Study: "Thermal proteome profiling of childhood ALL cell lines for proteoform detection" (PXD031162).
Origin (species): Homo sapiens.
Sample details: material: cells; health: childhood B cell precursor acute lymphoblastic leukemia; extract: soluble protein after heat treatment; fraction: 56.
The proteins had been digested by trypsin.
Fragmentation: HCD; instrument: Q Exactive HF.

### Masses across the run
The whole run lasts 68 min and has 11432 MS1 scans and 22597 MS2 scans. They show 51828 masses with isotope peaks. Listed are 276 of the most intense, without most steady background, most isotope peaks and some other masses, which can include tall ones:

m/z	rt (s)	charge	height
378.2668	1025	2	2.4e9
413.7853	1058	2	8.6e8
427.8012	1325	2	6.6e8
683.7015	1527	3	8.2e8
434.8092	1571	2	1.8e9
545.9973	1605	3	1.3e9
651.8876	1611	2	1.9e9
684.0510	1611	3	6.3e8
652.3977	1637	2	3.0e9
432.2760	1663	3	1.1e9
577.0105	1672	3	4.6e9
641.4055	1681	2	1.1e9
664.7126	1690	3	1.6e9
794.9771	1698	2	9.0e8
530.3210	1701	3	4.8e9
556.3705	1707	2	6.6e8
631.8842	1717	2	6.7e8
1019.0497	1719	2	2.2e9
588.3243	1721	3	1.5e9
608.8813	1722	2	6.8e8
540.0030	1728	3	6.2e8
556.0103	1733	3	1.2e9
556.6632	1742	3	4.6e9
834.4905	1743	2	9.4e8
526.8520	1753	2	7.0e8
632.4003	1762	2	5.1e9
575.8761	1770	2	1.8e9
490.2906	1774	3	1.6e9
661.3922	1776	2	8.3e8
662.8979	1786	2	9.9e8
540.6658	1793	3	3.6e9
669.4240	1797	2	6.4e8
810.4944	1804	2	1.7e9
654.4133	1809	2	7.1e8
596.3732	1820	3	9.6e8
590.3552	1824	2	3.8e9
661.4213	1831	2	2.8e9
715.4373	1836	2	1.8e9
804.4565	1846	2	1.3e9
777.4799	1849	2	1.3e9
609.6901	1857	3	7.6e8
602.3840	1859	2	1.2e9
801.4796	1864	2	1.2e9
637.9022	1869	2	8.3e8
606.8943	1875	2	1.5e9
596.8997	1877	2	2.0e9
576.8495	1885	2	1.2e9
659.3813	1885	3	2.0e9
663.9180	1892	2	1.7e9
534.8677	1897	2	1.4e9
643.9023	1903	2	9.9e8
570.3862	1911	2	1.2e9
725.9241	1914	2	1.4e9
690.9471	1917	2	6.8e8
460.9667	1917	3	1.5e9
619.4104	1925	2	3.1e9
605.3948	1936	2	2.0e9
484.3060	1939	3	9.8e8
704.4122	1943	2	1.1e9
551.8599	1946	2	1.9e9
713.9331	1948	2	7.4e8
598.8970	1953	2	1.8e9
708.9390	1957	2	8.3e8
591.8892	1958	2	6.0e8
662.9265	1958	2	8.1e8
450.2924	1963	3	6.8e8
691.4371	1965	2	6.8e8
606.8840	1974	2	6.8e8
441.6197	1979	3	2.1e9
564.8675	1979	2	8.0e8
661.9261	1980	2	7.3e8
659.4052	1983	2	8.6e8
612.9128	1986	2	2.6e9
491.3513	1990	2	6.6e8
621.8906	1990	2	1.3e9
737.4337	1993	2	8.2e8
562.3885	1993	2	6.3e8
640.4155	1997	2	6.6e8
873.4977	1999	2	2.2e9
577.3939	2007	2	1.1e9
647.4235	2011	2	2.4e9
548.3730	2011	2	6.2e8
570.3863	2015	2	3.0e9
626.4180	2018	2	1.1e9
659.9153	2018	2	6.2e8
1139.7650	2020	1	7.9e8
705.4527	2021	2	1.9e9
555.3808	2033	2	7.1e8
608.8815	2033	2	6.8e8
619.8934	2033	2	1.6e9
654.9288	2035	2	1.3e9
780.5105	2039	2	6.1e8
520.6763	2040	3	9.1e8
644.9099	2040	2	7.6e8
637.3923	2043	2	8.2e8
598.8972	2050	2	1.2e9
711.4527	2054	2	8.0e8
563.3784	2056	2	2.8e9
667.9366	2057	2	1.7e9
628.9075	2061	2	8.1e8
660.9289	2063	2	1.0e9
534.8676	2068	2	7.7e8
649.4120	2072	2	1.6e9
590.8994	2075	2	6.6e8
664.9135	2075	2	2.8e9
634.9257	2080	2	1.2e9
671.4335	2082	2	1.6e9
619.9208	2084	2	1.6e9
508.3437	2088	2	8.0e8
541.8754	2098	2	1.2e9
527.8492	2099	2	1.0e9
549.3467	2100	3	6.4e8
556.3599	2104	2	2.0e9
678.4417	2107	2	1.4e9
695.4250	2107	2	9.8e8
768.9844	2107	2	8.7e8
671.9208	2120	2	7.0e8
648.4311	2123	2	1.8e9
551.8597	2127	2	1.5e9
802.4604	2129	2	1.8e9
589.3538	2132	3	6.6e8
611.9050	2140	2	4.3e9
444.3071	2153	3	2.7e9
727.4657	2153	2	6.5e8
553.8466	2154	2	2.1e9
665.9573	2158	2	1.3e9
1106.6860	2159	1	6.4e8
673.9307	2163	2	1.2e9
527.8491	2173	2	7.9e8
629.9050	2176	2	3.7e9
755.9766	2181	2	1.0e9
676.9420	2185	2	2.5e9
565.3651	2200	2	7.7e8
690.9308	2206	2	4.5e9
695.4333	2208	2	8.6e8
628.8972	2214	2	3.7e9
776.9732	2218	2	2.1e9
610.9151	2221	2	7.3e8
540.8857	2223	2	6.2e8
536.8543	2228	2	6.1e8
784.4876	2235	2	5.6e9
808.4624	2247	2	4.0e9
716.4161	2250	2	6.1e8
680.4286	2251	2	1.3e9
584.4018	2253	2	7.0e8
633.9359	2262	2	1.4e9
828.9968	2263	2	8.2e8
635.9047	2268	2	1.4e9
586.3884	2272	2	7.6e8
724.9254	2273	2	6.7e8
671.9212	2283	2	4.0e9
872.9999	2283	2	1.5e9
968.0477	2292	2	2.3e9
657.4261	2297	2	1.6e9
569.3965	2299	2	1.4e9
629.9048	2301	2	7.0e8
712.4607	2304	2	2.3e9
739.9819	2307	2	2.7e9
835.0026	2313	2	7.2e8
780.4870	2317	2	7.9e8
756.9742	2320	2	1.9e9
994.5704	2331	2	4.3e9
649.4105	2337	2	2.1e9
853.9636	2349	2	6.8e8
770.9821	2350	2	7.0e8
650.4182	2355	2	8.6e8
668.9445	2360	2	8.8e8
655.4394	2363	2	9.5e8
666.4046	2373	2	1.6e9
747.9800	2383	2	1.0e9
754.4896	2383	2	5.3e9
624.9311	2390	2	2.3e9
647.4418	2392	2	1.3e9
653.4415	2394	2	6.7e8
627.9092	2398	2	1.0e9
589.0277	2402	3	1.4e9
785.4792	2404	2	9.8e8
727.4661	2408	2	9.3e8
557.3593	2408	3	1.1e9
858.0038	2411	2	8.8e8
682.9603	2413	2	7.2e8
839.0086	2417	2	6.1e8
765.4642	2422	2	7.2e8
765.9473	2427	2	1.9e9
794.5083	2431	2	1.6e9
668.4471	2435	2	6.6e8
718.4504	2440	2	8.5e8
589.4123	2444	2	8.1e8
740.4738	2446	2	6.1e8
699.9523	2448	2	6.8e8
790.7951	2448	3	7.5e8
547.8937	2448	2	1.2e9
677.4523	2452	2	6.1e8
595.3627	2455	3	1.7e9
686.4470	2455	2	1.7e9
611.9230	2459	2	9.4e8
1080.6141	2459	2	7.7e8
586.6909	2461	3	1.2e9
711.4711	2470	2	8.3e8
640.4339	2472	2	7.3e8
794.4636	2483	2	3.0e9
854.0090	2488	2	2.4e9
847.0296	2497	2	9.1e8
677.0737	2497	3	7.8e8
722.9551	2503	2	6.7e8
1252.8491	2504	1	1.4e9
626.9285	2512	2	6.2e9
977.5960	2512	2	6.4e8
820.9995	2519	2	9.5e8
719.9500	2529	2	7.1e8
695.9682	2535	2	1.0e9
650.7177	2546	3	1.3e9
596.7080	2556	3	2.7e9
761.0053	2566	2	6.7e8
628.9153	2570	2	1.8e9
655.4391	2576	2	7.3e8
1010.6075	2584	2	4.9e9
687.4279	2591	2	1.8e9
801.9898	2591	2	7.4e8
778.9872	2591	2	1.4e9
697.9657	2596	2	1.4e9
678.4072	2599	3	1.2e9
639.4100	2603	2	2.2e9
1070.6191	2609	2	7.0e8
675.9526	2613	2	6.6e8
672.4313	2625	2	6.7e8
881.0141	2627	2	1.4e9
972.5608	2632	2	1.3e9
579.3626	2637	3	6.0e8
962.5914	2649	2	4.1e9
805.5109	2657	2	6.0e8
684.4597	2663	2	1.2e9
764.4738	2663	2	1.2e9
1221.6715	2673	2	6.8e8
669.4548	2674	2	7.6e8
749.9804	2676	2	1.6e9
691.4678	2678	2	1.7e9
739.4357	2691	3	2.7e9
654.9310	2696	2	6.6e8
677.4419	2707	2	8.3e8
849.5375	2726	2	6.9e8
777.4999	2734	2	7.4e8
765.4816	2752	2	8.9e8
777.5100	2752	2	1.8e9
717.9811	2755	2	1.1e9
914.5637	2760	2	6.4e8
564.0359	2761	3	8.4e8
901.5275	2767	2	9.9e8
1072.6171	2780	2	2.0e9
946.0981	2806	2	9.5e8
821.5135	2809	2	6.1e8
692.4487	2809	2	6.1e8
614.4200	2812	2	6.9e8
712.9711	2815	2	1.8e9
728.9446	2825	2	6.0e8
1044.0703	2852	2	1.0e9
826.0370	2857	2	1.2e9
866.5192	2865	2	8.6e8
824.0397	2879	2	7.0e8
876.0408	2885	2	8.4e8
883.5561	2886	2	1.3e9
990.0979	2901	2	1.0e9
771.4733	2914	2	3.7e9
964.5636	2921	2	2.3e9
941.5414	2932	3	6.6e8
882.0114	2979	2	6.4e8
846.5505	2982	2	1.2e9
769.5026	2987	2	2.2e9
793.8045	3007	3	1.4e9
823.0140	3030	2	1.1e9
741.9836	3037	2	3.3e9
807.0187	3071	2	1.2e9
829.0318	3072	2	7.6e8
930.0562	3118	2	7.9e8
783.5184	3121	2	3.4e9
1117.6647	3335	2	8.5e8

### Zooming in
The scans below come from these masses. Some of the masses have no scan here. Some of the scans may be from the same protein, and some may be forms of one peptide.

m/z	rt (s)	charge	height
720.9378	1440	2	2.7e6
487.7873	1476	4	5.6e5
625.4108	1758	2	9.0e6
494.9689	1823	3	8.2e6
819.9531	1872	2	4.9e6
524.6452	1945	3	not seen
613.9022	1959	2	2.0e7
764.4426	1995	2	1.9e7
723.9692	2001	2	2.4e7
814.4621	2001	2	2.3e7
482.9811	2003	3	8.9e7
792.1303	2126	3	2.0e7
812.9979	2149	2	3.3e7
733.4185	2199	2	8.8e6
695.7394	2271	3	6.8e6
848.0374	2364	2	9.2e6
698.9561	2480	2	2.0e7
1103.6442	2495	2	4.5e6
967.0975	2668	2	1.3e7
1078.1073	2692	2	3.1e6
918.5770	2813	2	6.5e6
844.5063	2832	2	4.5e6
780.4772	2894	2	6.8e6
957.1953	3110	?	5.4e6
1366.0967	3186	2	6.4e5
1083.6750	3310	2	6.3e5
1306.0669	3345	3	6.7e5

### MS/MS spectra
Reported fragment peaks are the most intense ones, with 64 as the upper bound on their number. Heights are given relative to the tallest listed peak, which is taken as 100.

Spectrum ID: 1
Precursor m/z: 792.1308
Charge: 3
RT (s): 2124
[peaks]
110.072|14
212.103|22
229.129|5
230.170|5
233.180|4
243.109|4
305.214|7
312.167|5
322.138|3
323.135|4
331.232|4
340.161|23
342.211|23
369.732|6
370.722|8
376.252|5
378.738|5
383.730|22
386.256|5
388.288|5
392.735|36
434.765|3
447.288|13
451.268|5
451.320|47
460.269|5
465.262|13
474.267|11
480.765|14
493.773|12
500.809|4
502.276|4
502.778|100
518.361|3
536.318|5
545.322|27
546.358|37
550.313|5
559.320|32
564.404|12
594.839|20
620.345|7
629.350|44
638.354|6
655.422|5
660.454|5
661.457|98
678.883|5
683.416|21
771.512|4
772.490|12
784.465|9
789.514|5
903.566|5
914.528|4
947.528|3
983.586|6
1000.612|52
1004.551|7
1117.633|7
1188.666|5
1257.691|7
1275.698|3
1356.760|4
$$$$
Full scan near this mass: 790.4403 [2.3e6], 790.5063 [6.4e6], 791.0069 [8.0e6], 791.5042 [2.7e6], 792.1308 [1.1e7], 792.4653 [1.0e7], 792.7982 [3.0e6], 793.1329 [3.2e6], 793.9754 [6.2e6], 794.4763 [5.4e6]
Assignments: 451.32 is y1 | 564.40 is y2 | 661.46 is y3 | 331.23 is y3^2 | 789.51 is y4 | 903.57 is y5 | 1000.61 is y6 | 500.81 is y6^2 | 376.25 is b1 | 447.29 is b2 | 546.36 is b3 | 683.42 is b4 | 342.21 is b4^2 | 784.47 is b5 | 392.74 is b5^2 | 947.53 is b6 | 474.27 is b6^2 | 1004.55 is b7 | 502.78 is b7^2 | 1117.63 is b8 | 559.32 is b8^2 | 1188.67 is b9 | 594.84 is b9^2 | 1275.70 is b10 | 638.35 is b10^2 | 772.49 is y4-NH3 | 983.59 is y6-NH3 | 383.73 is b5-H2O^2 | 465.26 is b6-H2O^2 | 493.77 is b7-H2O^2 | 550.31 is b8-H2O^2 | 1257.69 is b10-H2O | 629.35 is b10-H2O^2 | 1356.76 is b11-H2O | 678.88 is b11-H2O^2 | 518.36 is a3 | 655.42 is a4 | 212.10 is PN internal | 243.11 is NQ internal | 322.14 is TYG internal | 340.16 is PNQ internal | 110.07 is H immonium | 305.21 is cleaved tag
Peptide call: (+304.21)-AAVHTYGIASVPNQPLK(+304.21)
Confidence: secure
Alternative assignments: -
Protein: Probable ATP-dependent RNA helicase DDX20 (DDX20, Q9UHI6)

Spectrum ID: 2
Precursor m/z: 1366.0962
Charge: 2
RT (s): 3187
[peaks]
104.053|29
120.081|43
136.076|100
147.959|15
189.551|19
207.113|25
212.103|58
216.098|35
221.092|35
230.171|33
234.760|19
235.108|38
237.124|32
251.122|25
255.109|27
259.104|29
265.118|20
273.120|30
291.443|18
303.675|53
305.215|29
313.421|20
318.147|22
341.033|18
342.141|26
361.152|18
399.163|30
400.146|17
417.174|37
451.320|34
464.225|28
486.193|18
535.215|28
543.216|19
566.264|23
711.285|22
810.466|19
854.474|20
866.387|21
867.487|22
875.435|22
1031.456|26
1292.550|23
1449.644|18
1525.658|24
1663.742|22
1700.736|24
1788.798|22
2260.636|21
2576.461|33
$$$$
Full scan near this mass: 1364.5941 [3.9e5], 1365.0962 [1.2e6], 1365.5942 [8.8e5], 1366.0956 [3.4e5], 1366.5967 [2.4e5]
Assignments: no ion series assigned
Peptide call: not identified

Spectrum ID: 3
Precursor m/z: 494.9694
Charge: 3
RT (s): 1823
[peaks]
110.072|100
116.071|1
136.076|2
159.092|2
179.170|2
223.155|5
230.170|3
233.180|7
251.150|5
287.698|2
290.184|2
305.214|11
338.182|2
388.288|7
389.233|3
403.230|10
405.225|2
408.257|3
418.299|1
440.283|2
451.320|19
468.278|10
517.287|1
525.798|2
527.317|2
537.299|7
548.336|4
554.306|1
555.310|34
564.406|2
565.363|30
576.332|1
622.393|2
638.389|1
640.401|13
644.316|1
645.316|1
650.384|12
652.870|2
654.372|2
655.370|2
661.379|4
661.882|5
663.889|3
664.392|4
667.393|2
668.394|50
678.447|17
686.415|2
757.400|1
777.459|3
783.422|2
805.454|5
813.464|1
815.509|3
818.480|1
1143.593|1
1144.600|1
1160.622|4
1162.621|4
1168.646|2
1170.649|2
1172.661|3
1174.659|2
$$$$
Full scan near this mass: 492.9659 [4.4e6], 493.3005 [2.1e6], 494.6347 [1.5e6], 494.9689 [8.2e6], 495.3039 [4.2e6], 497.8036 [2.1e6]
Assignments: 451.32 is y1 | 565.36 is y2 | 678.45 is y3 | 815.51 is y4 | 408.26 is y4^2 | 468.28 is b1 | 555.31 is b2 | 668.39 is b3 | 805.45 is b4 | 403.23 is b4^2 | 548.34 is y2-NH3 | 537.30 is b2-H2O | 650.38 is b3-H2O | 440.28 is a1 | 527.32 is a2 | 640.40 is a3 | 777.46 is a4 | 223.16 is LH-CO internal | 251.15 is LH internal | 338.18 is SLH internal | 110.07 is H immonium | 136.08 is Y immonium | 305.21 is cleaved tag
Peptide call: (+304.21)-YSLHLNK(+304.21)
Confidence: secure
Alternative assignments: -
Protein: Zinc finger protein 114 (ZNF114, Q8NC26)

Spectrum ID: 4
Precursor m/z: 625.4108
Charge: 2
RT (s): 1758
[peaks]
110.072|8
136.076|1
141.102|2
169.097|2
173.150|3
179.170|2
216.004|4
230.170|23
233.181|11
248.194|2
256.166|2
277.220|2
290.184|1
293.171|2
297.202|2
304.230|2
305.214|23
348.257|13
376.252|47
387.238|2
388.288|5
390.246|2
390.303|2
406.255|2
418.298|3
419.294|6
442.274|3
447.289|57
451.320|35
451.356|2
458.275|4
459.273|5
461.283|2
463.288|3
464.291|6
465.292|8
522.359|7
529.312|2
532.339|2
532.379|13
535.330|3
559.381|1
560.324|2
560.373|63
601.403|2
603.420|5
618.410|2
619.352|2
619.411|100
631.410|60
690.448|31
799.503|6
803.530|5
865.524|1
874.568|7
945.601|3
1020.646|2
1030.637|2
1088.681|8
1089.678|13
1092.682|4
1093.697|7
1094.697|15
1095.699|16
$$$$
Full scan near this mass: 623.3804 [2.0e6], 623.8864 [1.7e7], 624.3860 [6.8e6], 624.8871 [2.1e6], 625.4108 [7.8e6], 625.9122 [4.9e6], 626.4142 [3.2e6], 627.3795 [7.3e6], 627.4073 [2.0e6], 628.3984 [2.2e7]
Assignments: 451.32 is y1 | 522.36 is y2 | 619.41 is y3 | 690.45 is y4 | 803.53 is y5 | 874.57 is y6 | 376.25 is b1 | 447.29 is b2 | 560.37 is b3 | 631.41 is b4 | 799.50 is b6 | 601.40 is y3-H2O | 348.26 is a1 | 419.29 is a2 | 532.38 is a3 | 603.42 is a4 | 141.10 is AP-CO internal | 169.10 is AP internal | 256.17 is ALA internal | 305.21 is cleaved tag
Peptide call: (+304.21)-AALAPAK(+304.21)
Confidence: secure
Alternative assignments: -
Protein: Treacle protein (TCOF1, Q13428)

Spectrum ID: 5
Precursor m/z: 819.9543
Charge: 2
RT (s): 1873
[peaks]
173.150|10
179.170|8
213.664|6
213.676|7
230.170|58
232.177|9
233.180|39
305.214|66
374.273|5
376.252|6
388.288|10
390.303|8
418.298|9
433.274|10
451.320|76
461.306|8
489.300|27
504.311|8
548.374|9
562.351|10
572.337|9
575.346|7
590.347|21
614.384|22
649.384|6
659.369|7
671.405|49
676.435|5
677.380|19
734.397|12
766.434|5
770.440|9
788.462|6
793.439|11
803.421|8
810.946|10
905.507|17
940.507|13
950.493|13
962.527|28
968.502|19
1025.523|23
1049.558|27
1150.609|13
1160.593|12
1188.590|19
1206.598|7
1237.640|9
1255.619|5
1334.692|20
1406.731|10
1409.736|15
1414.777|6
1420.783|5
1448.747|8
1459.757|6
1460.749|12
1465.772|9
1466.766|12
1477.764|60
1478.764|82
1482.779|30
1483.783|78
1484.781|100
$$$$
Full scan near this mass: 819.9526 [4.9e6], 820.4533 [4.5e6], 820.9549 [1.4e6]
Assignments: 451.32 is y1 | 614.38 is y2 | 671.41 is y3 | 905.51 is y5 | 962.53 is y6 | 1049.56 is y7 | 1150.61 is y8 | 1237.64 is y9 | 489.30 is b2 | 590.35 is b3 | 677.38 is b4 | 734.40 is b5 | 968.50 is b7 | 1025.52 is b8 | 1188.59 is b9 | 572.34 is b3-H2O | 659.37 is b4-H2O | 803.42 is b6-H2O | 950.49 is b7-H2O | 374.27 is a1 | 461.31 is a2 | 562.35 is a3 | 649.38 is a4 | 940.51 is a7 | 1160.59 is a9 | 810.95 is precursor-H2O^2 | 305.21 is cleaved tag
Peptide call: (+304.21)-PSTSGSFGYK(+304.21)
Confidence: secure
Alternative assignments: -
Protein: Neuron navigator 1 (NAV1, Q8NEY1)

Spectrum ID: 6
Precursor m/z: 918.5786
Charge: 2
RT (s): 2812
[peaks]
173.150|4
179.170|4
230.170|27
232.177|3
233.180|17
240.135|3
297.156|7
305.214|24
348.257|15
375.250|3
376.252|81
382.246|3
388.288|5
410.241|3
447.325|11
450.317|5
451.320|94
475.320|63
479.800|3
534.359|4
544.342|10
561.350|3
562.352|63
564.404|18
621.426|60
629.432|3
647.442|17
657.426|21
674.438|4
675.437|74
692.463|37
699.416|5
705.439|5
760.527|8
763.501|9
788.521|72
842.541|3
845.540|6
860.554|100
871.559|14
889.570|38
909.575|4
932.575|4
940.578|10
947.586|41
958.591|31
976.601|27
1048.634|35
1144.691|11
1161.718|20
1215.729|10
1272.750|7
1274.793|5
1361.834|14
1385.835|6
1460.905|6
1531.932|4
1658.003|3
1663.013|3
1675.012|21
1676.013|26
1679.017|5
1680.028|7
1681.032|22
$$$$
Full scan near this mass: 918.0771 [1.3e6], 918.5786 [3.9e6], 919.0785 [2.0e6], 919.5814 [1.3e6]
Assignments: 451.32 is y1 | 564.40 is y2 | 621.43 is y3 | 692.46 is y4 | 763.50 is y5 | 860.55 is y6 | 947.59 is y7 | 1048.63 is y8 | 1161.72 is y9 | 1274.79 is y10 | 1361.83 is y11 | 1460.91 is y12 | 376.25 is b1 | 475.32 is b2 | 562.35 is b3 | 675.44 is b4 | 788.52 is b5 | 889.57 is b6 | 976.60 is b7 | 1144.69 is b9 | 1215.73 is b10 | 1272.75 is b11 | 1385.84 is b12 | 544.34 is b3-H2O | 657.43 is b4-H2O | 871.56 is b6-H2O | 958.59 is b7-H2O | 348.26 is a1 | 447.33 is a2 | 534.36 is a3 | 647.44 is a4 | 760.53 is a5 | 909.58 is precursor-H2O^2 | 240.14 is PAA internal | 297.16 is PAAG internal | 410.24 is PAAGI internal | 305.21 is cleaved tag
Peptide call: (+304.21)-AVSLLTSPAAGIK(+304.21)
Confidence: secure
Alternative assignments: -
Protein: Nuclear protein MDM1 (MDM1, Q8TC05)

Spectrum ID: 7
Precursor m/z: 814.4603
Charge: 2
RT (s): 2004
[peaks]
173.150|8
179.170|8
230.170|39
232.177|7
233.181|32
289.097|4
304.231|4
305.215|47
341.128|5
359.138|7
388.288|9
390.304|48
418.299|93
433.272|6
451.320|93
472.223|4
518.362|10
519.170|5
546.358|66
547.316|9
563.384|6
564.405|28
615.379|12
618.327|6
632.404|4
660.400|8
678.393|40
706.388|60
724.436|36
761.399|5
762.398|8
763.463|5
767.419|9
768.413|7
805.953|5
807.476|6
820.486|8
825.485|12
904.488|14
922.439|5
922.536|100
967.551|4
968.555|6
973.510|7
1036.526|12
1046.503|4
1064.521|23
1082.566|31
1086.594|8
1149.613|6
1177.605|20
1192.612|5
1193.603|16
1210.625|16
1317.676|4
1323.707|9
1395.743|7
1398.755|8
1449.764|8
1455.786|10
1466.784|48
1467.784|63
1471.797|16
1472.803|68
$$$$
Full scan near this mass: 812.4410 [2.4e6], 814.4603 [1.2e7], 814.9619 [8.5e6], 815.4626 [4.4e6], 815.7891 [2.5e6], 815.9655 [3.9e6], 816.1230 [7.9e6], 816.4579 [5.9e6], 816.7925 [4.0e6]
Assignments: 451.32 is y1 | 564.41 is y2 | 724.44 is y3 | 825.49 is y4 | 922.54 is y5 | 1082.57 is y6 | 1210.63 is y7 | 418.30 is b1 | 546.36 is b2 | 706.39 is b3 | 904.49 is b5 | 1064.52 is b6 | 1177.61 is b7 | 807.48 is y4-H2O | 1192.61 is y7-H2O | 1193.60 is y7-NH3 | 1046.50 is b6-H2O | 390.30 is a1 | 518.36 is a2 | 678.39 is a3 | 1036.53 is a6 | 1149.61 is a7 | 805.95 is precursor-NH3^2 | 289.10 is QC(+57.02) internal | 341.13 is C(+57.02)PT-H2O internal | 359.14 is C(+57.02)PT internal | 472.22 is PTC(+57.02)I internal | 519.17 is C(+57.02)PTC(+57.02) internal | 305.22 is cleaved tag
Peptide call: (+304.21)-LQC(+57.02)PTC(+57.02)IK(+304.21)
Confidence: secure
Alternative assignments: -
Protein: Methionine aminopeptidase 1 (METAP1, P53582)

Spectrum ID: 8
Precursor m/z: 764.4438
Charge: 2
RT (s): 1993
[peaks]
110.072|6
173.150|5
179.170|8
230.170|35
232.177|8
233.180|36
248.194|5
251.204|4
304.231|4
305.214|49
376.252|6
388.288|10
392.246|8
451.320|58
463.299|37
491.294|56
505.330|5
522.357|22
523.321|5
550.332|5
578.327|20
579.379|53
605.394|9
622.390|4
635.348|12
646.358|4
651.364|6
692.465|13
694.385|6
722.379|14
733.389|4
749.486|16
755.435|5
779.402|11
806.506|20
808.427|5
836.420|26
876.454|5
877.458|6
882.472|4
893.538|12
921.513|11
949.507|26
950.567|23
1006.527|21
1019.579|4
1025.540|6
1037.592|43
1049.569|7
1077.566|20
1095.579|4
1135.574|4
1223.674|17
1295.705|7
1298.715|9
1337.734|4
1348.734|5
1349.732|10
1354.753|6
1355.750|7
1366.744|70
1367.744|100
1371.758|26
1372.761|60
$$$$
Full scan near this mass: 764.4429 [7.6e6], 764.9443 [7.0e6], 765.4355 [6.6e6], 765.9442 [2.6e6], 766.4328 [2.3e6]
Assignments: 451.32 is y1 | 522.36 is y2 | 579.38 is y3 | 692.47 is y4 | 749.49 is y5 | 806.51 is y6 | 893.54 is y7 | 950.57 is y8 | 1037.59 is y9 | 491.29 is b1 | 578.33 is b2 | 635.35 is b3 | 722.38 is b4 | 779.40 is b5 | 836.42 is b6 | 949.51 is b7 | 1006.53 is b8 | 1077.57 is b9 | 505.33 is y2-NH3 | 1019.58 is y9-H2O | 463.30 is a1 | 550.33 is a2 | 694.39 is a4 | 808.43 is a6 | 921.51 is a7 | 1049.57 is a9 | 755.44 is precursor-H2O^2 | 305.21 is cleaved tag
Peptide call: (+304.21)-WSGSGGLGAK(+304.21)
Confidence: secure
Alternative assignments: -
Protein: Calcium homeostasis endoplasmic reticulum protein (CHERP, Q8IWX8)

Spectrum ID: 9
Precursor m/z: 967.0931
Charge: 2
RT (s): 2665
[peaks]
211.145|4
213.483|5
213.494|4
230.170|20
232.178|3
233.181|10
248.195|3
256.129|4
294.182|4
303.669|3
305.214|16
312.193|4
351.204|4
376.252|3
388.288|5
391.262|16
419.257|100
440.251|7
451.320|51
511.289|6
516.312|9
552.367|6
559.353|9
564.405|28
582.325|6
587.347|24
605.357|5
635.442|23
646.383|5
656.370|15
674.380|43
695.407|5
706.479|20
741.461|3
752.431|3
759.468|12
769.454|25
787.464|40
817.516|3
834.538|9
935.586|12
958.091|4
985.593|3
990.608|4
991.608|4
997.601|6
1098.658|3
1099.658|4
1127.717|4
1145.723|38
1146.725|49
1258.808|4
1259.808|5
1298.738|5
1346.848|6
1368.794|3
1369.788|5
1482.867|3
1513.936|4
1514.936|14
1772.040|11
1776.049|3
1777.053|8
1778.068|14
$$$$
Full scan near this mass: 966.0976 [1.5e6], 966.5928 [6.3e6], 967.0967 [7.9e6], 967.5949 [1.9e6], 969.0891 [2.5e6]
Assignments: 451.32 is y1 | 564.41 is y2 | 635.44 is y3 | 706.48 is y4 | 834.54 is y5 | 935.59 is y6 | 1145.72 is y8 | 1258.81 is y9 | 1513.94 is y12 | 419.26 is b1 | 516.31 is b2 | 587.35 is b3 | 674.38 is b4 | 787.46 is b5 | 997.60 is b7 | 1098.66 is b8 | 1368.79 is b11 | 817.52 is y5-NH3 | 1127.72 is y8-H2O | 656.37 is b4-H2O | 769.45 is b5-H2O | 391.26 is a1 | 559.35 is a3 | 646.38 is a4 | 759.47 is a5 | 211.15 is LP internal | 256.13 is PAS internal | 294.18 is PLT-H2O internal | 312.19 is PLT internal | 440.25 is PLTQ internal | 511.29 is PLTQA internal | 582.33 is PLTQAA internal | 305.21 is cleaved tag | 1099.66 is b8 iso1 | 1146.73 is y8 iso1 | 1259.81 is y9 iso1 | 1369.79 is b11 iso1 | 1514.94 is y12 iso1
Peptide call: (+304.21)-NPASLPLTQAALK(+304.21) as its M+1 isotope
Confidence: secure
Alternative assignments: -
Protein: Treacle protein (TCOF1, Q13428)

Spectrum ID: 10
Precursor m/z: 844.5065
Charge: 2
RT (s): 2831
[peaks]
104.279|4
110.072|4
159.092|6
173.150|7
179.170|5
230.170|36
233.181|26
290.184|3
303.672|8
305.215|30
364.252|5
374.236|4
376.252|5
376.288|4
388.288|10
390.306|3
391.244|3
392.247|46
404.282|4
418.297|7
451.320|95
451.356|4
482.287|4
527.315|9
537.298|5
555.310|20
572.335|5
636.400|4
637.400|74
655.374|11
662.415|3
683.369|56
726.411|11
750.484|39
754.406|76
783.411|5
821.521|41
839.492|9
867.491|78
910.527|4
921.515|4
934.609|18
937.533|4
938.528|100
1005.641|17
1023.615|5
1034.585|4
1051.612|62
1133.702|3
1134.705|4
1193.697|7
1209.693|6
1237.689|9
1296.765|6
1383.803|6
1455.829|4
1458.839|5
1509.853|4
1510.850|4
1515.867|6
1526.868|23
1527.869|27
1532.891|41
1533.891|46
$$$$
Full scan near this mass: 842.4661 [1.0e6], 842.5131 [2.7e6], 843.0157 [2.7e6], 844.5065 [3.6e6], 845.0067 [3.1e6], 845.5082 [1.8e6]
Assignments: 451.32 is y1 | 637.40 is y2 | 750.48 is y3 | 821.52 is y4 | 934.61 is y5 | 1005.64 is y6 | 1133.70 is y7 | 1296.77 is y8 | 392.25 is b1 | 555.31 is b2 | 683.37 is b3 | 754.41 is b4 | 867.49 is b5 | 938.53 is b6 | 1051.61 is b7 | 1237.69 is b8 | 537.30 is b2-H2O | 1034.59 is b7-NH3 | 364.25 is a1 | 527.32 is a2 | 655.37 is a3 | 726.41 is a4 | 839.49 is a5 | 910.53 is a6 | 1023.62 is a7 | 1209.69 is a8 | 159.09 is W immonium | 305.22 is cleaved tag | 1134.71 is y7 iso1
Peptide call: (+304.21)-SYQALALWK(+304.21)
Confidence: secure
Alternative assignments: -
Protein: Nuclear pore complex protein Nup155 (NUP155, O75694)

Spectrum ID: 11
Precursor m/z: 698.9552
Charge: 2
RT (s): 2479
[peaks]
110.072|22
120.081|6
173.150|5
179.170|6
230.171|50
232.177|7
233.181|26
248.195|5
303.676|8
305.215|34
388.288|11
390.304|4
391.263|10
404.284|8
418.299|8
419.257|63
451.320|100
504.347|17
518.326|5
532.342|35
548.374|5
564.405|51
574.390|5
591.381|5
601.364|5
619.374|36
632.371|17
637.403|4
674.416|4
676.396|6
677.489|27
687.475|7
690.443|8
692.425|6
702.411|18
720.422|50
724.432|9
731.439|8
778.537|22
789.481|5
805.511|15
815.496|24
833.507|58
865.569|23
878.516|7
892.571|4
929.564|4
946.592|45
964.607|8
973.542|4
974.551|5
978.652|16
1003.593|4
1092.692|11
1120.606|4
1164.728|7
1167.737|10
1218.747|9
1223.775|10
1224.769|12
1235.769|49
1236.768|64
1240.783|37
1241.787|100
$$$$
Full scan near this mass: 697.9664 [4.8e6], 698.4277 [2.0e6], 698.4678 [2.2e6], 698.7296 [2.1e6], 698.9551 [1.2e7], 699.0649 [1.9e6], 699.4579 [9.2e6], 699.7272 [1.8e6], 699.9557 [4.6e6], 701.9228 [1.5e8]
Assignments: 451.32 is y1 | 564.41 is y2 | 677.49 is y3 | 778.54 is y4 | 865.57 is y5 | 978.65 is y6 | 419.26 is b1 | 532.34 is b2 | 619.37 is b3 | 720.42 is b4 | 833.51 is b5 | 946.59 is b6 | 601.36 is b3-H2O | 702.41 is b4-H2O | 815.50 is b5-H2O | 929.56 is b6-NH3 | 391.26 is a1 | 504.35 is a2 | 591.38 is a3 | 692.43 is a4 | 805.51 is a5 | 690.44 is precursor-NH3^2 | 305.22 is cleaved tag
Peptide call: (+304.21)-NLSTILK(+304.21)
Confidence: secure
Alternative assignments: -
Protein: Cell cycle checkpoint protein RAD1 (RAD1, O60671)
Probable co-eluting peptide: (+304.21)-NVNVQNFHISWK(+304.21) (3+, m/z 698.73): 518.33 is b2 | 632.37 is b3 | 637.40 is y2 | 724.43 is y3 | 731.44 is b4 | 973.54 is b6 | 1120.61 is b7

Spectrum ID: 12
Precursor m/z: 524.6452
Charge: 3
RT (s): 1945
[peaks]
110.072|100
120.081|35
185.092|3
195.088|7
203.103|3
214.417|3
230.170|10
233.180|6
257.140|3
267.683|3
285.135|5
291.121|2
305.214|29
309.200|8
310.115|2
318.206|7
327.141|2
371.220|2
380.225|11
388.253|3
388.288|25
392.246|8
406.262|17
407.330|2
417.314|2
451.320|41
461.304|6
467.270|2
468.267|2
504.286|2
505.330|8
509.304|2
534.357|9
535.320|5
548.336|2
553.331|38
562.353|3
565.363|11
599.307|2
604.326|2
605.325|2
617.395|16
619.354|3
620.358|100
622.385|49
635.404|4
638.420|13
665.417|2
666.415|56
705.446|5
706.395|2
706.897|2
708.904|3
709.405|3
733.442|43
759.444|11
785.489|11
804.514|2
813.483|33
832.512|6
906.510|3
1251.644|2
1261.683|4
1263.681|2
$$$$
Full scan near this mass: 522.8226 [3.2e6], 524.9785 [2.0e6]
Assignments: 451.32 is y1 | 565.36 is y2 | 622.39 is y3 | 759.44 is y4 | 380.23 is y4^2 | 906.51 is y5 | 406.26 is b1 | 553.33 is b2 | 666.42 is b3 | 813.48 is b4 | 504.29 is b6^2 | 548.34 is y2-NH3 | 535.32 is b2-H2O | 638.42 is a3 | 785.49 is a4 | 195.09 is HG internal | 257.14 is FH-CO internal | 285.14 is FH internal | 110.07 is H immonium | 120.08 is F immonium | 305.21 is cleaved tag
Peptide call: (+304.21)-TFLFHGNK(+304.21)
Confidence: secure
Alternative assignments: -
Protein: Nuclear pore complex protein Nup50 (NUP50, Q9UKX7)

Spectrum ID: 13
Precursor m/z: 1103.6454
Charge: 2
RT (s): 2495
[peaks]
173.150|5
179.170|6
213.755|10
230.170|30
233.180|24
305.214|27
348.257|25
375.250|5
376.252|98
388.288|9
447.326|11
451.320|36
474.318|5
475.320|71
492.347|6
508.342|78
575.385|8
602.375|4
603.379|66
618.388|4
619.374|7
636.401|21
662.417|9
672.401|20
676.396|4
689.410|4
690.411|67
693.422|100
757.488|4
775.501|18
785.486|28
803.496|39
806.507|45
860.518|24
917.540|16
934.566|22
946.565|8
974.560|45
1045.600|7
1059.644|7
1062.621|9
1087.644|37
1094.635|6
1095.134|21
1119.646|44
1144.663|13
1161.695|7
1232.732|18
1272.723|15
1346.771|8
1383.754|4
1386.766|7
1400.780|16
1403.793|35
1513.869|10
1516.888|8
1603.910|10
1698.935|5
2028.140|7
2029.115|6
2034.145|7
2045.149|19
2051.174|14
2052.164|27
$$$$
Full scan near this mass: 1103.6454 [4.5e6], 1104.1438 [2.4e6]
Assignments: 451.32 is y1 | 508.34 is y2 | 636.40 is y3 | 693.42 is y4 | 806.51 is y5 | 934.57 is y6 | 1062.62 is y7 | 1119.65 is y8 | 1232.73 is y9 | 1346.77 is y10 | 1403.79 is y11 | 1516.89 is y12 | 1603.91 is y13 | 376.25 is b1 | 475.32 is b2 | 603.38 is b3 | 690.41 is b4 | 803.50 is b5 | 860.52 is b6 | 974.56 is b7 | 1087.64 is b8 | 1144.66 is b9 | 1272.72 is b10 | 1400.78 is b11 | 1513.87 is b12 | 1698.94 is b14 | 618.39 is y3-H2O | 619.37 is y3-NH3 | 676.40 is y4-NH3 | 917.54 is y6-NH3 | 1045.60 is y7-NH3 | 1386.77 is y11-NH3 | 672.40 is b4-H2O | 785.49 is b5-H2O | 1383.75 is b11-NH3 | 348.26 is a1 | 447.33 is a2 | 575.39 is a3 | 662.42 is a4 | 775.50 is a5 | 946.57 is a7 | 1059.64 is a8 | 1094.64 is precursor-H2O^2 | 1095.13 is precursor-NH3^2 | 305.21 is cleaved tag
Peptide call: (+304.21)-AVQSIGNLGQQLGQGK(+304.21)
Confidence: secure
Alternative assignments: -
Protein: RasGAP-activating-like protein 1 (RASAL1, O95294)

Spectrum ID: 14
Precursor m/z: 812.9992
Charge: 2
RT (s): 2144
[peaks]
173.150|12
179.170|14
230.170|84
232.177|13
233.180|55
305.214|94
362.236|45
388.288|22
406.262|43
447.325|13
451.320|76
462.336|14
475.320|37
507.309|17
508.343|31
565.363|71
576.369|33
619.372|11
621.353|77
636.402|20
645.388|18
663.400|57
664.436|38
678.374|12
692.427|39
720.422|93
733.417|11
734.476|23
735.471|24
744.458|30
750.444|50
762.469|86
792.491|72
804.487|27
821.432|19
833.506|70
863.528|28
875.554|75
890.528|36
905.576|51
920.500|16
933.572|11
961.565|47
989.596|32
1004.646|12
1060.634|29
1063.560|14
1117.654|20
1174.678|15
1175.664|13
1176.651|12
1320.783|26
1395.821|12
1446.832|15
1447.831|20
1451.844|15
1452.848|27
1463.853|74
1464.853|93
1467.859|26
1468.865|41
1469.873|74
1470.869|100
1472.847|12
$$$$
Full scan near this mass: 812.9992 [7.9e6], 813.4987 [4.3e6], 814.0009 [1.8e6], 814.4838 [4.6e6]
Assignments: 451.32 is y1 | 565.36 is y2 | 664.44 is y3 | 735.47 is y4 | 792.49 is y5 | 905.58 is y6 | 1004.65 is y7 | 406.26 is b1 | 507.31 is b2 | 621.35 is b3 | 720.42 is b4 | 833.51 is b5 | 890.53 is b6 | 961.57 is b7 | 1060.63 is b8 | 1174.68 is b9 | 692.43 is a4 | 933.57 is a7 | 804.49 is precursor-NH3^2 | 305.21 is cleaved tag
Peptide call: (+304.21)-TTNVLGAVNK(+304.21)
Confidence: secure
Alternative assignments: -
Protein: Sister chromatid cohesion protein PDS5 homolog B (PDS5B, Q9NTI5)

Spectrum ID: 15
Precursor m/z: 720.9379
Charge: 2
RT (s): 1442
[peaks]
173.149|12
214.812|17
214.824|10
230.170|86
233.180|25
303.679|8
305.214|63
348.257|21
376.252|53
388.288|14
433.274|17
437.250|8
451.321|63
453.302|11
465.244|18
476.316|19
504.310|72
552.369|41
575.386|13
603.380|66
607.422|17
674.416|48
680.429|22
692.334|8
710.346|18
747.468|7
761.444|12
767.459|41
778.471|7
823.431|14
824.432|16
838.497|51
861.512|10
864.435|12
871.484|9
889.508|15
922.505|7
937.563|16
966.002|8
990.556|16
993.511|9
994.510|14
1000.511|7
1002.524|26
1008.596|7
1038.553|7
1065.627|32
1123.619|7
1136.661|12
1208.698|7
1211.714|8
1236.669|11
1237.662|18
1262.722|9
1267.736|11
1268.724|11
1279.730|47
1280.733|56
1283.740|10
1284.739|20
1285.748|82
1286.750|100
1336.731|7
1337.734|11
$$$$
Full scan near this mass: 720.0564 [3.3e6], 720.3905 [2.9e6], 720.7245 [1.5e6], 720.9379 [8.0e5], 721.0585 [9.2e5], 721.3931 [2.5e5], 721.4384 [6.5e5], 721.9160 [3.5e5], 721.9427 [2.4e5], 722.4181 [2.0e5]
Assignments: 451.32 is y1 | 552.37 is y2 | 680.43 is y3 | 767.46 is y4 | 838.50 is y5 | 937.56 is y6 | 1008.60 is y7 | 1065.63 is y8 | 376.25 is b1 | 433.27 is b2 | 504.31 is b3 | 603.38 is b4 | 674.42 is b5 | 761.44 is b6 | 889.51 is b7 | 990.56 is b8 | 348.26 is a1 | 476.32 is a3 | 575.39 is a4 | 861.51 is a7 | 305.21 is cleaved tag
Peptide call: (+304.21)-AGAVASQTK(+304.21)
Confidence: secure
Alternative assignments: -
Protein: Treacle protein (TCOF1, Q13428)

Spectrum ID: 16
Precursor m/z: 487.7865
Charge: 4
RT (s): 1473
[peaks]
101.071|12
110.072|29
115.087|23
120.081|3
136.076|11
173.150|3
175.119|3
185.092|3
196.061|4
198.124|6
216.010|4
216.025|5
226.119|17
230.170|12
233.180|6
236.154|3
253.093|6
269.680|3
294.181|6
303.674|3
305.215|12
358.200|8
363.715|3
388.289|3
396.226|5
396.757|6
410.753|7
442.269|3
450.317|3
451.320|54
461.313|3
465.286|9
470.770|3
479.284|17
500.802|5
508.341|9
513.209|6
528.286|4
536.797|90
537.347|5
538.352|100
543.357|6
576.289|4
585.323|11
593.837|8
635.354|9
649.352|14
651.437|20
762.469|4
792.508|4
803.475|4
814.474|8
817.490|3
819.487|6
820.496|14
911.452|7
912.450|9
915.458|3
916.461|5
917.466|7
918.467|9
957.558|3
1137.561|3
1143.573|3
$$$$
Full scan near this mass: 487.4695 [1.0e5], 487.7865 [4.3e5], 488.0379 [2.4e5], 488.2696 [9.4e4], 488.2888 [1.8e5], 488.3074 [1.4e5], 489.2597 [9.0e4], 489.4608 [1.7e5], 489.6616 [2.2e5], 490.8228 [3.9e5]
Assignments: 451.32 is y1 | 538.35 is y2 | 269.68 is y2^2 | 651.44 is y3 | 461.31 is b1 | 820.50 is b4 | 410.75 is b4^2 | 957.56 is b5 | 479.28 is b5^2 | 536.80 is b6^2 | 358.20 is b6^3 | 585.32 is b7^2 | 649.35 is b8^2 | 762.47 is y4-NH3 | 543.36 is b2-NH3 | 803.48 is b4-NH3 | 470.77 is b5-NH3^2 | 528.29 is b6-NH3^2 | 792.51 is a4 | 198.12 is PQ-CO internal | 226.12 is PQ internal | 253.09 is HD internal | 513.21 is PYHD internal | 101.07 is Q immonium | 110.07 is H immonium | 136.08 is Y immonium | 305.22 is cleaved tag
Peptide call: (+304.21)-RVPYHDPQISK(+304.21)
Confidence: secure
Alternative assignments: -
Protein: Nuclear protein MDM1 (MDM1, Q8TC05)

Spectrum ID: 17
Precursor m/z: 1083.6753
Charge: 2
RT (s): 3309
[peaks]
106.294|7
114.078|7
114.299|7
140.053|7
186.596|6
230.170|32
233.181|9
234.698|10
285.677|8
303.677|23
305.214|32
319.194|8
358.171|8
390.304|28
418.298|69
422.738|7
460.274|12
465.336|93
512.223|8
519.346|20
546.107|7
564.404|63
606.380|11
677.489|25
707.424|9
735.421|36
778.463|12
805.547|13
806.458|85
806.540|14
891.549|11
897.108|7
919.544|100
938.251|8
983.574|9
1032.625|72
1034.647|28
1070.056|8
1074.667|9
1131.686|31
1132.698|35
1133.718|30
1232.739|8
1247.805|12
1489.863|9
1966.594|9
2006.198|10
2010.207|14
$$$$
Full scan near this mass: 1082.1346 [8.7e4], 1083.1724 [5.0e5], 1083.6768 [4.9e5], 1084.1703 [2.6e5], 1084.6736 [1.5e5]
Assignments: no ion series assigned
Peptide call: no peptide assigned

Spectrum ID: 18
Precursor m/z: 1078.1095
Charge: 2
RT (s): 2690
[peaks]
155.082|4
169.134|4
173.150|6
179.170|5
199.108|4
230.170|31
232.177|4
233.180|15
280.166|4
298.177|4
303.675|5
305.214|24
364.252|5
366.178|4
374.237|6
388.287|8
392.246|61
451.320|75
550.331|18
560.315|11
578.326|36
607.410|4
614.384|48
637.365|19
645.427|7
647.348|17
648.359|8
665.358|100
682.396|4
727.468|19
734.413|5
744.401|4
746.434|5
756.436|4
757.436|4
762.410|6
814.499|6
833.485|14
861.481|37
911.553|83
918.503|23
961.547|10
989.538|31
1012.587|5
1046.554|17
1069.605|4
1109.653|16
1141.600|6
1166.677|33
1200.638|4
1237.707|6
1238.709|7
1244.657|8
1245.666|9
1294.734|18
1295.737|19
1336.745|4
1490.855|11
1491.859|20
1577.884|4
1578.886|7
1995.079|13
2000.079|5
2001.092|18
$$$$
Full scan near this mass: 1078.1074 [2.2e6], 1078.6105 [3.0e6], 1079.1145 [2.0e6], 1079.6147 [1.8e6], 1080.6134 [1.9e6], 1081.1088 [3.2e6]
Assignments: 451.32 is y1 | 614.38 is y2 | 727.47 is y3 | 814.50 is y4 | 911.55 is y5 | 1109.65 is y7 | 1166.68 is y8 | 1237.71 is y9 | 1294.73 is y10 | 1490.86 is y12 | 1577.88 is y13 | 392.25 is b1 | 578.33 is b2 | 665.36 is b3 | 762.41 is b4 | 861.48 is b5 | 918.50 is b6 | 989.54 is b7 | 1046.55 is b8 | 1244.66 is b10 | 560.32 is b2-H2O | 647.35 is b3-H2O | 744.40 is b4-H2O | 364.25 is a1 | 550.33 is a2 | 637.37 is a3 | 734.41 is a4 | 833.49 is a5 | 961.55 is a7 | 155.08 is GP internal | 199.11 is PT internal | 280.17 is PSL-H2O internal | 298.18 is PSL internal | 305.21 is cleaved tag | 1238.71 is y9 iso1 | 1245.67 is b10 iso1 | 1295.74 is y10 iso1 | 1578.89 is y13 iso1
Peptide call: (+304.21)-SWSPVGAGPTPSLYK(+304.21)
Confidence: secure
Alternative assignments: -
Protein: RNA polymerase II-associated protein 1 (RPAP1, Q9BWH6)

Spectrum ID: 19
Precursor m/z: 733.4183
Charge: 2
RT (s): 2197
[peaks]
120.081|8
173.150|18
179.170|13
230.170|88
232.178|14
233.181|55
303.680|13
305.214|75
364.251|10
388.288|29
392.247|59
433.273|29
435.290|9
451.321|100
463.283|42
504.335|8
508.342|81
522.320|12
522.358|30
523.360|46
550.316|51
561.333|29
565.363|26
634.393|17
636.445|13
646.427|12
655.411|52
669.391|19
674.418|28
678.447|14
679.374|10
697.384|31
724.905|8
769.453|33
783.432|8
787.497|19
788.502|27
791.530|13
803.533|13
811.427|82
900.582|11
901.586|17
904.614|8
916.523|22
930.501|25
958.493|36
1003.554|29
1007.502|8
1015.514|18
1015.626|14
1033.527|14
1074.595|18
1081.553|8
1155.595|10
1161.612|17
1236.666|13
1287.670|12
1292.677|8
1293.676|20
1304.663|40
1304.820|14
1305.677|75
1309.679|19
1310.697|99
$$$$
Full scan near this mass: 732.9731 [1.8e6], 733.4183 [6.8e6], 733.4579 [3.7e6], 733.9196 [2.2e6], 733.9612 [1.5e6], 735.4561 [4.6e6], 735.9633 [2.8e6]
Assignments: 451.32 is y1 | 508.34 is y2 | 655.41 is y3 | 769.45 is y4 | 916.52 is y5 | 1003.55 is y6 | 1074.60 is y7 | 392.25 is b1 | 463.28 is b2 | 550.32 is b3 | 697.38 is b4 | 811.43 is b5 | 958.49 is b6 | 1015.51 is b7 | 679.37 is b4-H2O | 364.25 is a1 | 435.29 is a2 | 522.32 is a3 | 669.39 is a4 | 783.43 is a5 | 930.50 is a6 | 724.91 is precursor-NH3^2 | 120.08 is F immonium | 305.21 is cleaved tag
Peptide call: (+304.21)-SASFNFGK(+304.21)
Confidence: secure
Alternative assignments: -
Protein: Nuclear pore complex protein Nup50 (NUP50, Q9UKX7)

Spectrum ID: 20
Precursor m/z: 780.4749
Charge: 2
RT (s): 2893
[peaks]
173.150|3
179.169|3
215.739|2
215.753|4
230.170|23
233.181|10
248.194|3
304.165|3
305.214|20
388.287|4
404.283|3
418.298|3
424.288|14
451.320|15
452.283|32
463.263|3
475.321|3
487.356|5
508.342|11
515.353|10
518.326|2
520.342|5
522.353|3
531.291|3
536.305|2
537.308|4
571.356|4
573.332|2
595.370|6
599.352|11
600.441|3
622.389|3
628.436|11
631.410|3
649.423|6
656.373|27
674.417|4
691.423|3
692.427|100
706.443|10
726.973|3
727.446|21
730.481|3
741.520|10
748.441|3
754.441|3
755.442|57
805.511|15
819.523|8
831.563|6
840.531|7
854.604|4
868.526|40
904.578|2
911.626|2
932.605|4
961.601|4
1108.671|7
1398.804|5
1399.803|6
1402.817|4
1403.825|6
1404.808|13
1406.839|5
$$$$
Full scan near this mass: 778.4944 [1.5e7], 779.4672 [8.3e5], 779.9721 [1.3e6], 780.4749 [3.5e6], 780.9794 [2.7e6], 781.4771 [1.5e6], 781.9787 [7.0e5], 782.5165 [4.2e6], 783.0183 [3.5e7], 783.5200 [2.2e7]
Assignments: 451.32 is y1 | 508.34 is y2 | 595.37 is y3 | 692.43 is y4 | 805.51 is y5 | 904.58 is y6 | 961.60 is y7 | 1108.67 is y8 | 452.28 is b1 | 599.35 is b2 | 656.37 is b3 | 755.44 is b4 | 868.53 is b5 | 674.42 is y4-H2O | 424.29 is a1 | 571.36 is a2 | 727.45 is a4 | 840.53 is a5 | 304.17 is FGV internal | 305.21 is cleaved tag
Peptide call: (+304.21)-FFGVIPSGK(+304.21)
Confidence: secure
Alternative assignments: -
Protein: Replication factor C subunit 1 (RFC1, P35251)

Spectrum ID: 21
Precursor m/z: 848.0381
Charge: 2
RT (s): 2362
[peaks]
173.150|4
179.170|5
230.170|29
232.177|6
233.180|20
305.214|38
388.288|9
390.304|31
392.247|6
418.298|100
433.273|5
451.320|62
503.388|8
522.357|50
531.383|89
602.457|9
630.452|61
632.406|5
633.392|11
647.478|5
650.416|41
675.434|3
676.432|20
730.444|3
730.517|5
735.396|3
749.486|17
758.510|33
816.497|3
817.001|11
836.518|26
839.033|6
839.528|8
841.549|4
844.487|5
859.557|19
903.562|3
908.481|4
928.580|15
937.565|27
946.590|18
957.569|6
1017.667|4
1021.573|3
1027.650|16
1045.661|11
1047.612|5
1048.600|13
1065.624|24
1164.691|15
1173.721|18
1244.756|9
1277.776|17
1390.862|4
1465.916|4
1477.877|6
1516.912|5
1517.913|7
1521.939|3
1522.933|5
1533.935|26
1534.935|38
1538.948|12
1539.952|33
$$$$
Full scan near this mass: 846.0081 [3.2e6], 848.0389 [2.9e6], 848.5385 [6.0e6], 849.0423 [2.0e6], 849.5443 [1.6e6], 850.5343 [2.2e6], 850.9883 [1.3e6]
Assignments: 451.32 is y1 | 522.36 is y2 | 650.42 is y3 | 749.49 is y4 | 836.52 is y5 | 937.57 is y6 | 1065.62 is y7 | 1164.69 is y8 | 1277.78 is y9 | 418.30 is b1 | 531.38 is b2 | 630.45 is b3 | 758.51 is b4 | 859.56 is b5 | 946.59 is b6 | 1045.66 is b7 | 1173.72 is b8 | 1244.76 is b9 | 632.41 is y3-H2O | 633.39 is y3-NH3 | 1047.61 is y7-H2O | 1048.60 is y7-NH3 | 841.55 is b5-H2O | 928.58 is b6-H2O | 1027.65 is b7-H2O | 390.30 is a1 | 503.39 is a2 | 602.46 is a3 | 730.52 is a4 | 1017.67 is a7 | 839.03 is precursor-H2O^2 | 839.53 is precursor-NH3^2 | 305.21 is cleaved tag
Peptide call: (+304.21)-LLVQTSVQAK(+304.21)
Confidence: secure
Alternative assignments: -
Protein: MHC class II regulatory factor RFX1 (RFX1, P22670)

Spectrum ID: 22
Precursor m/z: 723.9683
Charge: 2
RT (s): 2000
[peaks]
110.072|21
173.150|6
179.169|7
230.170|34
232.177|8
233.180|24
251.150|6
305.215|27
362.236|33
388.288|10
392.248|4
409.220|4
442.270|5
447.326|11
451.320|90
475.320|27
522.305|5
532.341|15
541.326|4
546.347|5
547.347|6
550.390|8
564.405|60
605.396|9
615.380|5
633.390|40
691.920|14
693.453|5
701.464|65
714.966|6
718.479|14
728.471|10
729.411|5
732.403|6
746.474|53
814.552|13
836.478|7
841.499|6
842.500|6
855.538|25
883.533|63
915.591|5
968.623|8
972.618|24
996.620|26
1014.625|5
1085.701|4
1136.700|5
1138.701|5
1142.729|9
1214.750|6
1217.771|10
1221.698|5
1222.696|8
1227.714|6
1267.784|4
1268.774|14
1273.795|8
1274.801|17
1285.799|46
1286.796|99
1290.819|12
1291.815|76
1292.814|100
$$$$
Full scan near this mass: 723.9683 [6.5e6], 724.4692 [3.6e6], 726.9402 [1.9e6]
Assignments: 451.32 is y1 | 564.41 is y2 | 701.46 is y3 | 814.55 is y4 | 915.59 is y5 | 972.62 is y6 | 1085.70 is y7 | 362.24 is b1 | 475.32 is b2 | 532.34 is b3 | 633.39 is b4 | 746.47 is b5 | 883.53 is b6 | 442.27 is b6^2 | 996.62 is b7 | 615.38 is b4-H2O | 447.33 is a2 | 605.40 is a4 | 718.48 is a5 | 855.54 is a6 | 968.62 is a7 | 714.97 is precursor-H2O^2 | 251.15 is LH internal | 409.22 is GTLH internal | 110.07 is H immonium | 305.22 is cleaved tag
Peptide call: (+304.21)-GIGTLHLK(+304.21)
Confidence: secure
Alternative assignments: -
Protein: Nuclear pore complex protein Nup50 (NUP50, Q9UKX7)

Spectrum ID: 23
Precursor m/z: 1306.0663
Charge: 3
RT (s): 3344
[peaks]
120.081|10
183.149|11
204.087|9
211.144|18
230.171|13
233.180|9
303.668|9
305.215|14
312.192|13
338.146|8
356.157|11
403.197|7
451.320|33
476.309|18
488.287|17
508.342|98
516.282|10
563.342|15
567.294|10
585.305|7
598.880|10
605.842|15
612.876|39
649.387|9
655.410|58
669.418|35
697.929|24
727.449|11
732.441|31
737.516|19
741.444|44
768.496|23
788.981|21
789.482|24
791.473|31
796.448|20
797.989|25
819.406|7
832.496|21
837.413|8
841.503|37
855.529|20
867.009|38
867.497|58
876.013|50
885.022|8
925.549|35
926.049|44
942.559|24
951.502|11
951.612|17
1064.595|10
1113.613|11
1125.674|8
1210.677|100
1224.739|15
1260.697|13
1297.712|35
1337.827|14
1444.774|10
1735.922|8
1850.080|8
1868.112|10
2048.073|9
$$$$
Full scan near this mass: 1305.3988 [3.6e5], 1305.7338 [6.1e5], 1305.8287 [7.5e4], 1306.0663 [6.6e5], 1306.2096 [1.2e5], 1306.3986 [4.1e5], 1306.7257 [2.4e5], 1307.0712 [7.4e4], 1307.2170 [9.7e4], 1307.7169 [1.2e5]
Assignments: 451.32 is y1 | 508.34 is y2 | 655.41 is y3 | 768.50 is y4 | 855.53 is y5 | 942.56 is y6 | 1113.61 is y8 | 1210.68 is y9 | 605.84 is y9^2 | 1297.71 is y10 | 1444.77 is y11 | 737.52 is b1 | 951.61 is b3 | 476.31 is b3^2 | 1125.67 is b5 | 563.34 is b5^2 | 1224.74 is b6 | 612.88 is b6^2 | 1337.83 is b7 | 669.42 is b7^2 | 697.93 is b8^2 | 741.44 is b9^2 | 797.99 is b10^2 | 841.50 is b11^2 | 885.02 is b12^2 | 1868.11 is b13 | 732.44 is b9-H2O^2 | 788.98 is b10-H2O^2 | 832.50 is b11-H2O^2 | 876.01 is b12-H2O^2 | 1850.08 is b13-H2O | 183.15 is PL-CO internal | 211.14 is PL internal | 312.19 is PLT internal | 356.16 is SPGN internal | 516.28 is PLTGF internal | 120.08 is F immonium | 305.22 is cleaved tag | 789.48 is b10-H2O^2 iso1
Peptide call: (+304.21)-K(+304.21)VDSSVLGSLSSVPLTGFSFSPGNSSLFGK(+304.21) as its M+2 isotope
Confidence: secure
Alternative assignments: -
Protein: Nuclear pore complex protein Nup50 (NUP50, Q9UKX7)

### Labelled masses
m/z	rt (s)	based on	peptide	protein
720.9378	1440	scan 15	(+304.21)-AGAVASQTK(+304.21)	TCOF1
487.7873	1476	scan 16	(+304.21)-RVPYHDPQISK(+304.21)	MDM1
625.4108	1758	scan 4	(+304.21)-AALAPAK(+304.21)	TCOF1
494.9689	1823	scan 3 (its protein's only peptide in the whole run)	(+304.21)-YSLHLNK(+304.21)	ZNF114 (rests on one peptide)
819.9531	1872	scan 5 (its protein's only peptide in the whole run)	(+304.21)-PSTSGSFGYK(+304.21)	NAV1 (rests on one peptide)
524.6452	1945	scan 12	(+304.21)-TFLFHGNK(+304.21)	NUP50
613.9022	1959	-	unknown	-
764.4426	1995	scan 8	(+304.21)-WSGSGGLGAK(+304.21)	CHERP
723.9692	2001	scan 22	(+304.21)-GIGTLHLK(+304.21)	NUP50
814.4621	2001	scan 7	(+304.21)-LQC(+57.02)PTC(+57.02)IK(+304.21)	METAP1
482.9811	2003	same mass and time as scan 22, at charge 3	(+304.21)-GIGTLHLK(+304.21)	NUP50
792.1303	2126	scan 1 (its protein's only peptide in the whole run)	(+304.21)-AAVHTYGIASVPNQPLK(+304.21)	DDX20 (rests on one peptide)
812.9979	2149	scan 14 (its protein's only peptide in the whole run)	(+304.21)-TTNVLGAVNK(+304.21)	PDS5B (rests on one peptide)
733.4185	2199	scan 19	(+304.21)-SASFNFGK(+304.21)	NUP50
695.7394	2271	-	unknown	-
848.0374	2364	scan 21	(+304.21)-LLVQTSVQAK(+304.21)	RFX1
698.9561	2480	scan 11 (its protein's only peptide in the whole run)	(+304.21)-NLSTILK(+304.21)	RAD1 (rests on one peptide)
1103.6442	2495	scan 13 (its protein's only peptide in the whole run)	(+304.21)-AVQSIGNLGQQLGQGK(+304.21)	RASAL1 (rests on one peptide)
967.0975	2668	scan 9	(+304.21)-NPASLPLTQAALK(+304.21) as its M+1 isotope	TCOF1
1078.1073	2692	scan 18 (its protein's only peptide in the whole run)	(+304.21)-SWSPVGAGPTPSLYK(+304.21)	RPAP1 (rests on one peptide)
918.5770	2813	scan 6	(+304.21)-AVSLLTSPAAGIK(+304.21)	MDM1
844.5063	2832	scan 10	(+304.21)-SYQALALWK(+304.21)	NUP155
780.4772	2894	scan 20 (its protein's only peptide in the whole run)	(+304.21)-FFGVIPSGK(+304.21)	RFC1 (rests on one peptide)
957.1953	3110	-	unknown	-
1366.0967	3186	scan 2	unknown	-
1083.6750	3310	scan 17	unknown	-
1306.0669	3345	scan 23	(+304.21)-K(+304.21)VDSSVLGSLSSVPLTGFSFSPGNSSLFGK(+304.21) as its M+2 isotope	NUP50

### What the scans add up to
- Scans 4, 9 and 15: 3 peptides of Treacle protein (TCOF1, Q13428). These scans cover residues 323-331, 898-904 and 1066-1078 of its 1488 residues.
- Scans 6 and 16: 2 peptides of Nuclear protein MDM1 (MDM1, Q8TC05). These scans cover residues 57-67 and 578-590 of its 714 residues.
- Scans 12, 19, 22 and 23: 4 peptides of Nuclear pore complex protein Nup50 (NUP50, Q9UKX7). These scans cover residues 235-242, 268-305 and 377-384 of its 468 residues.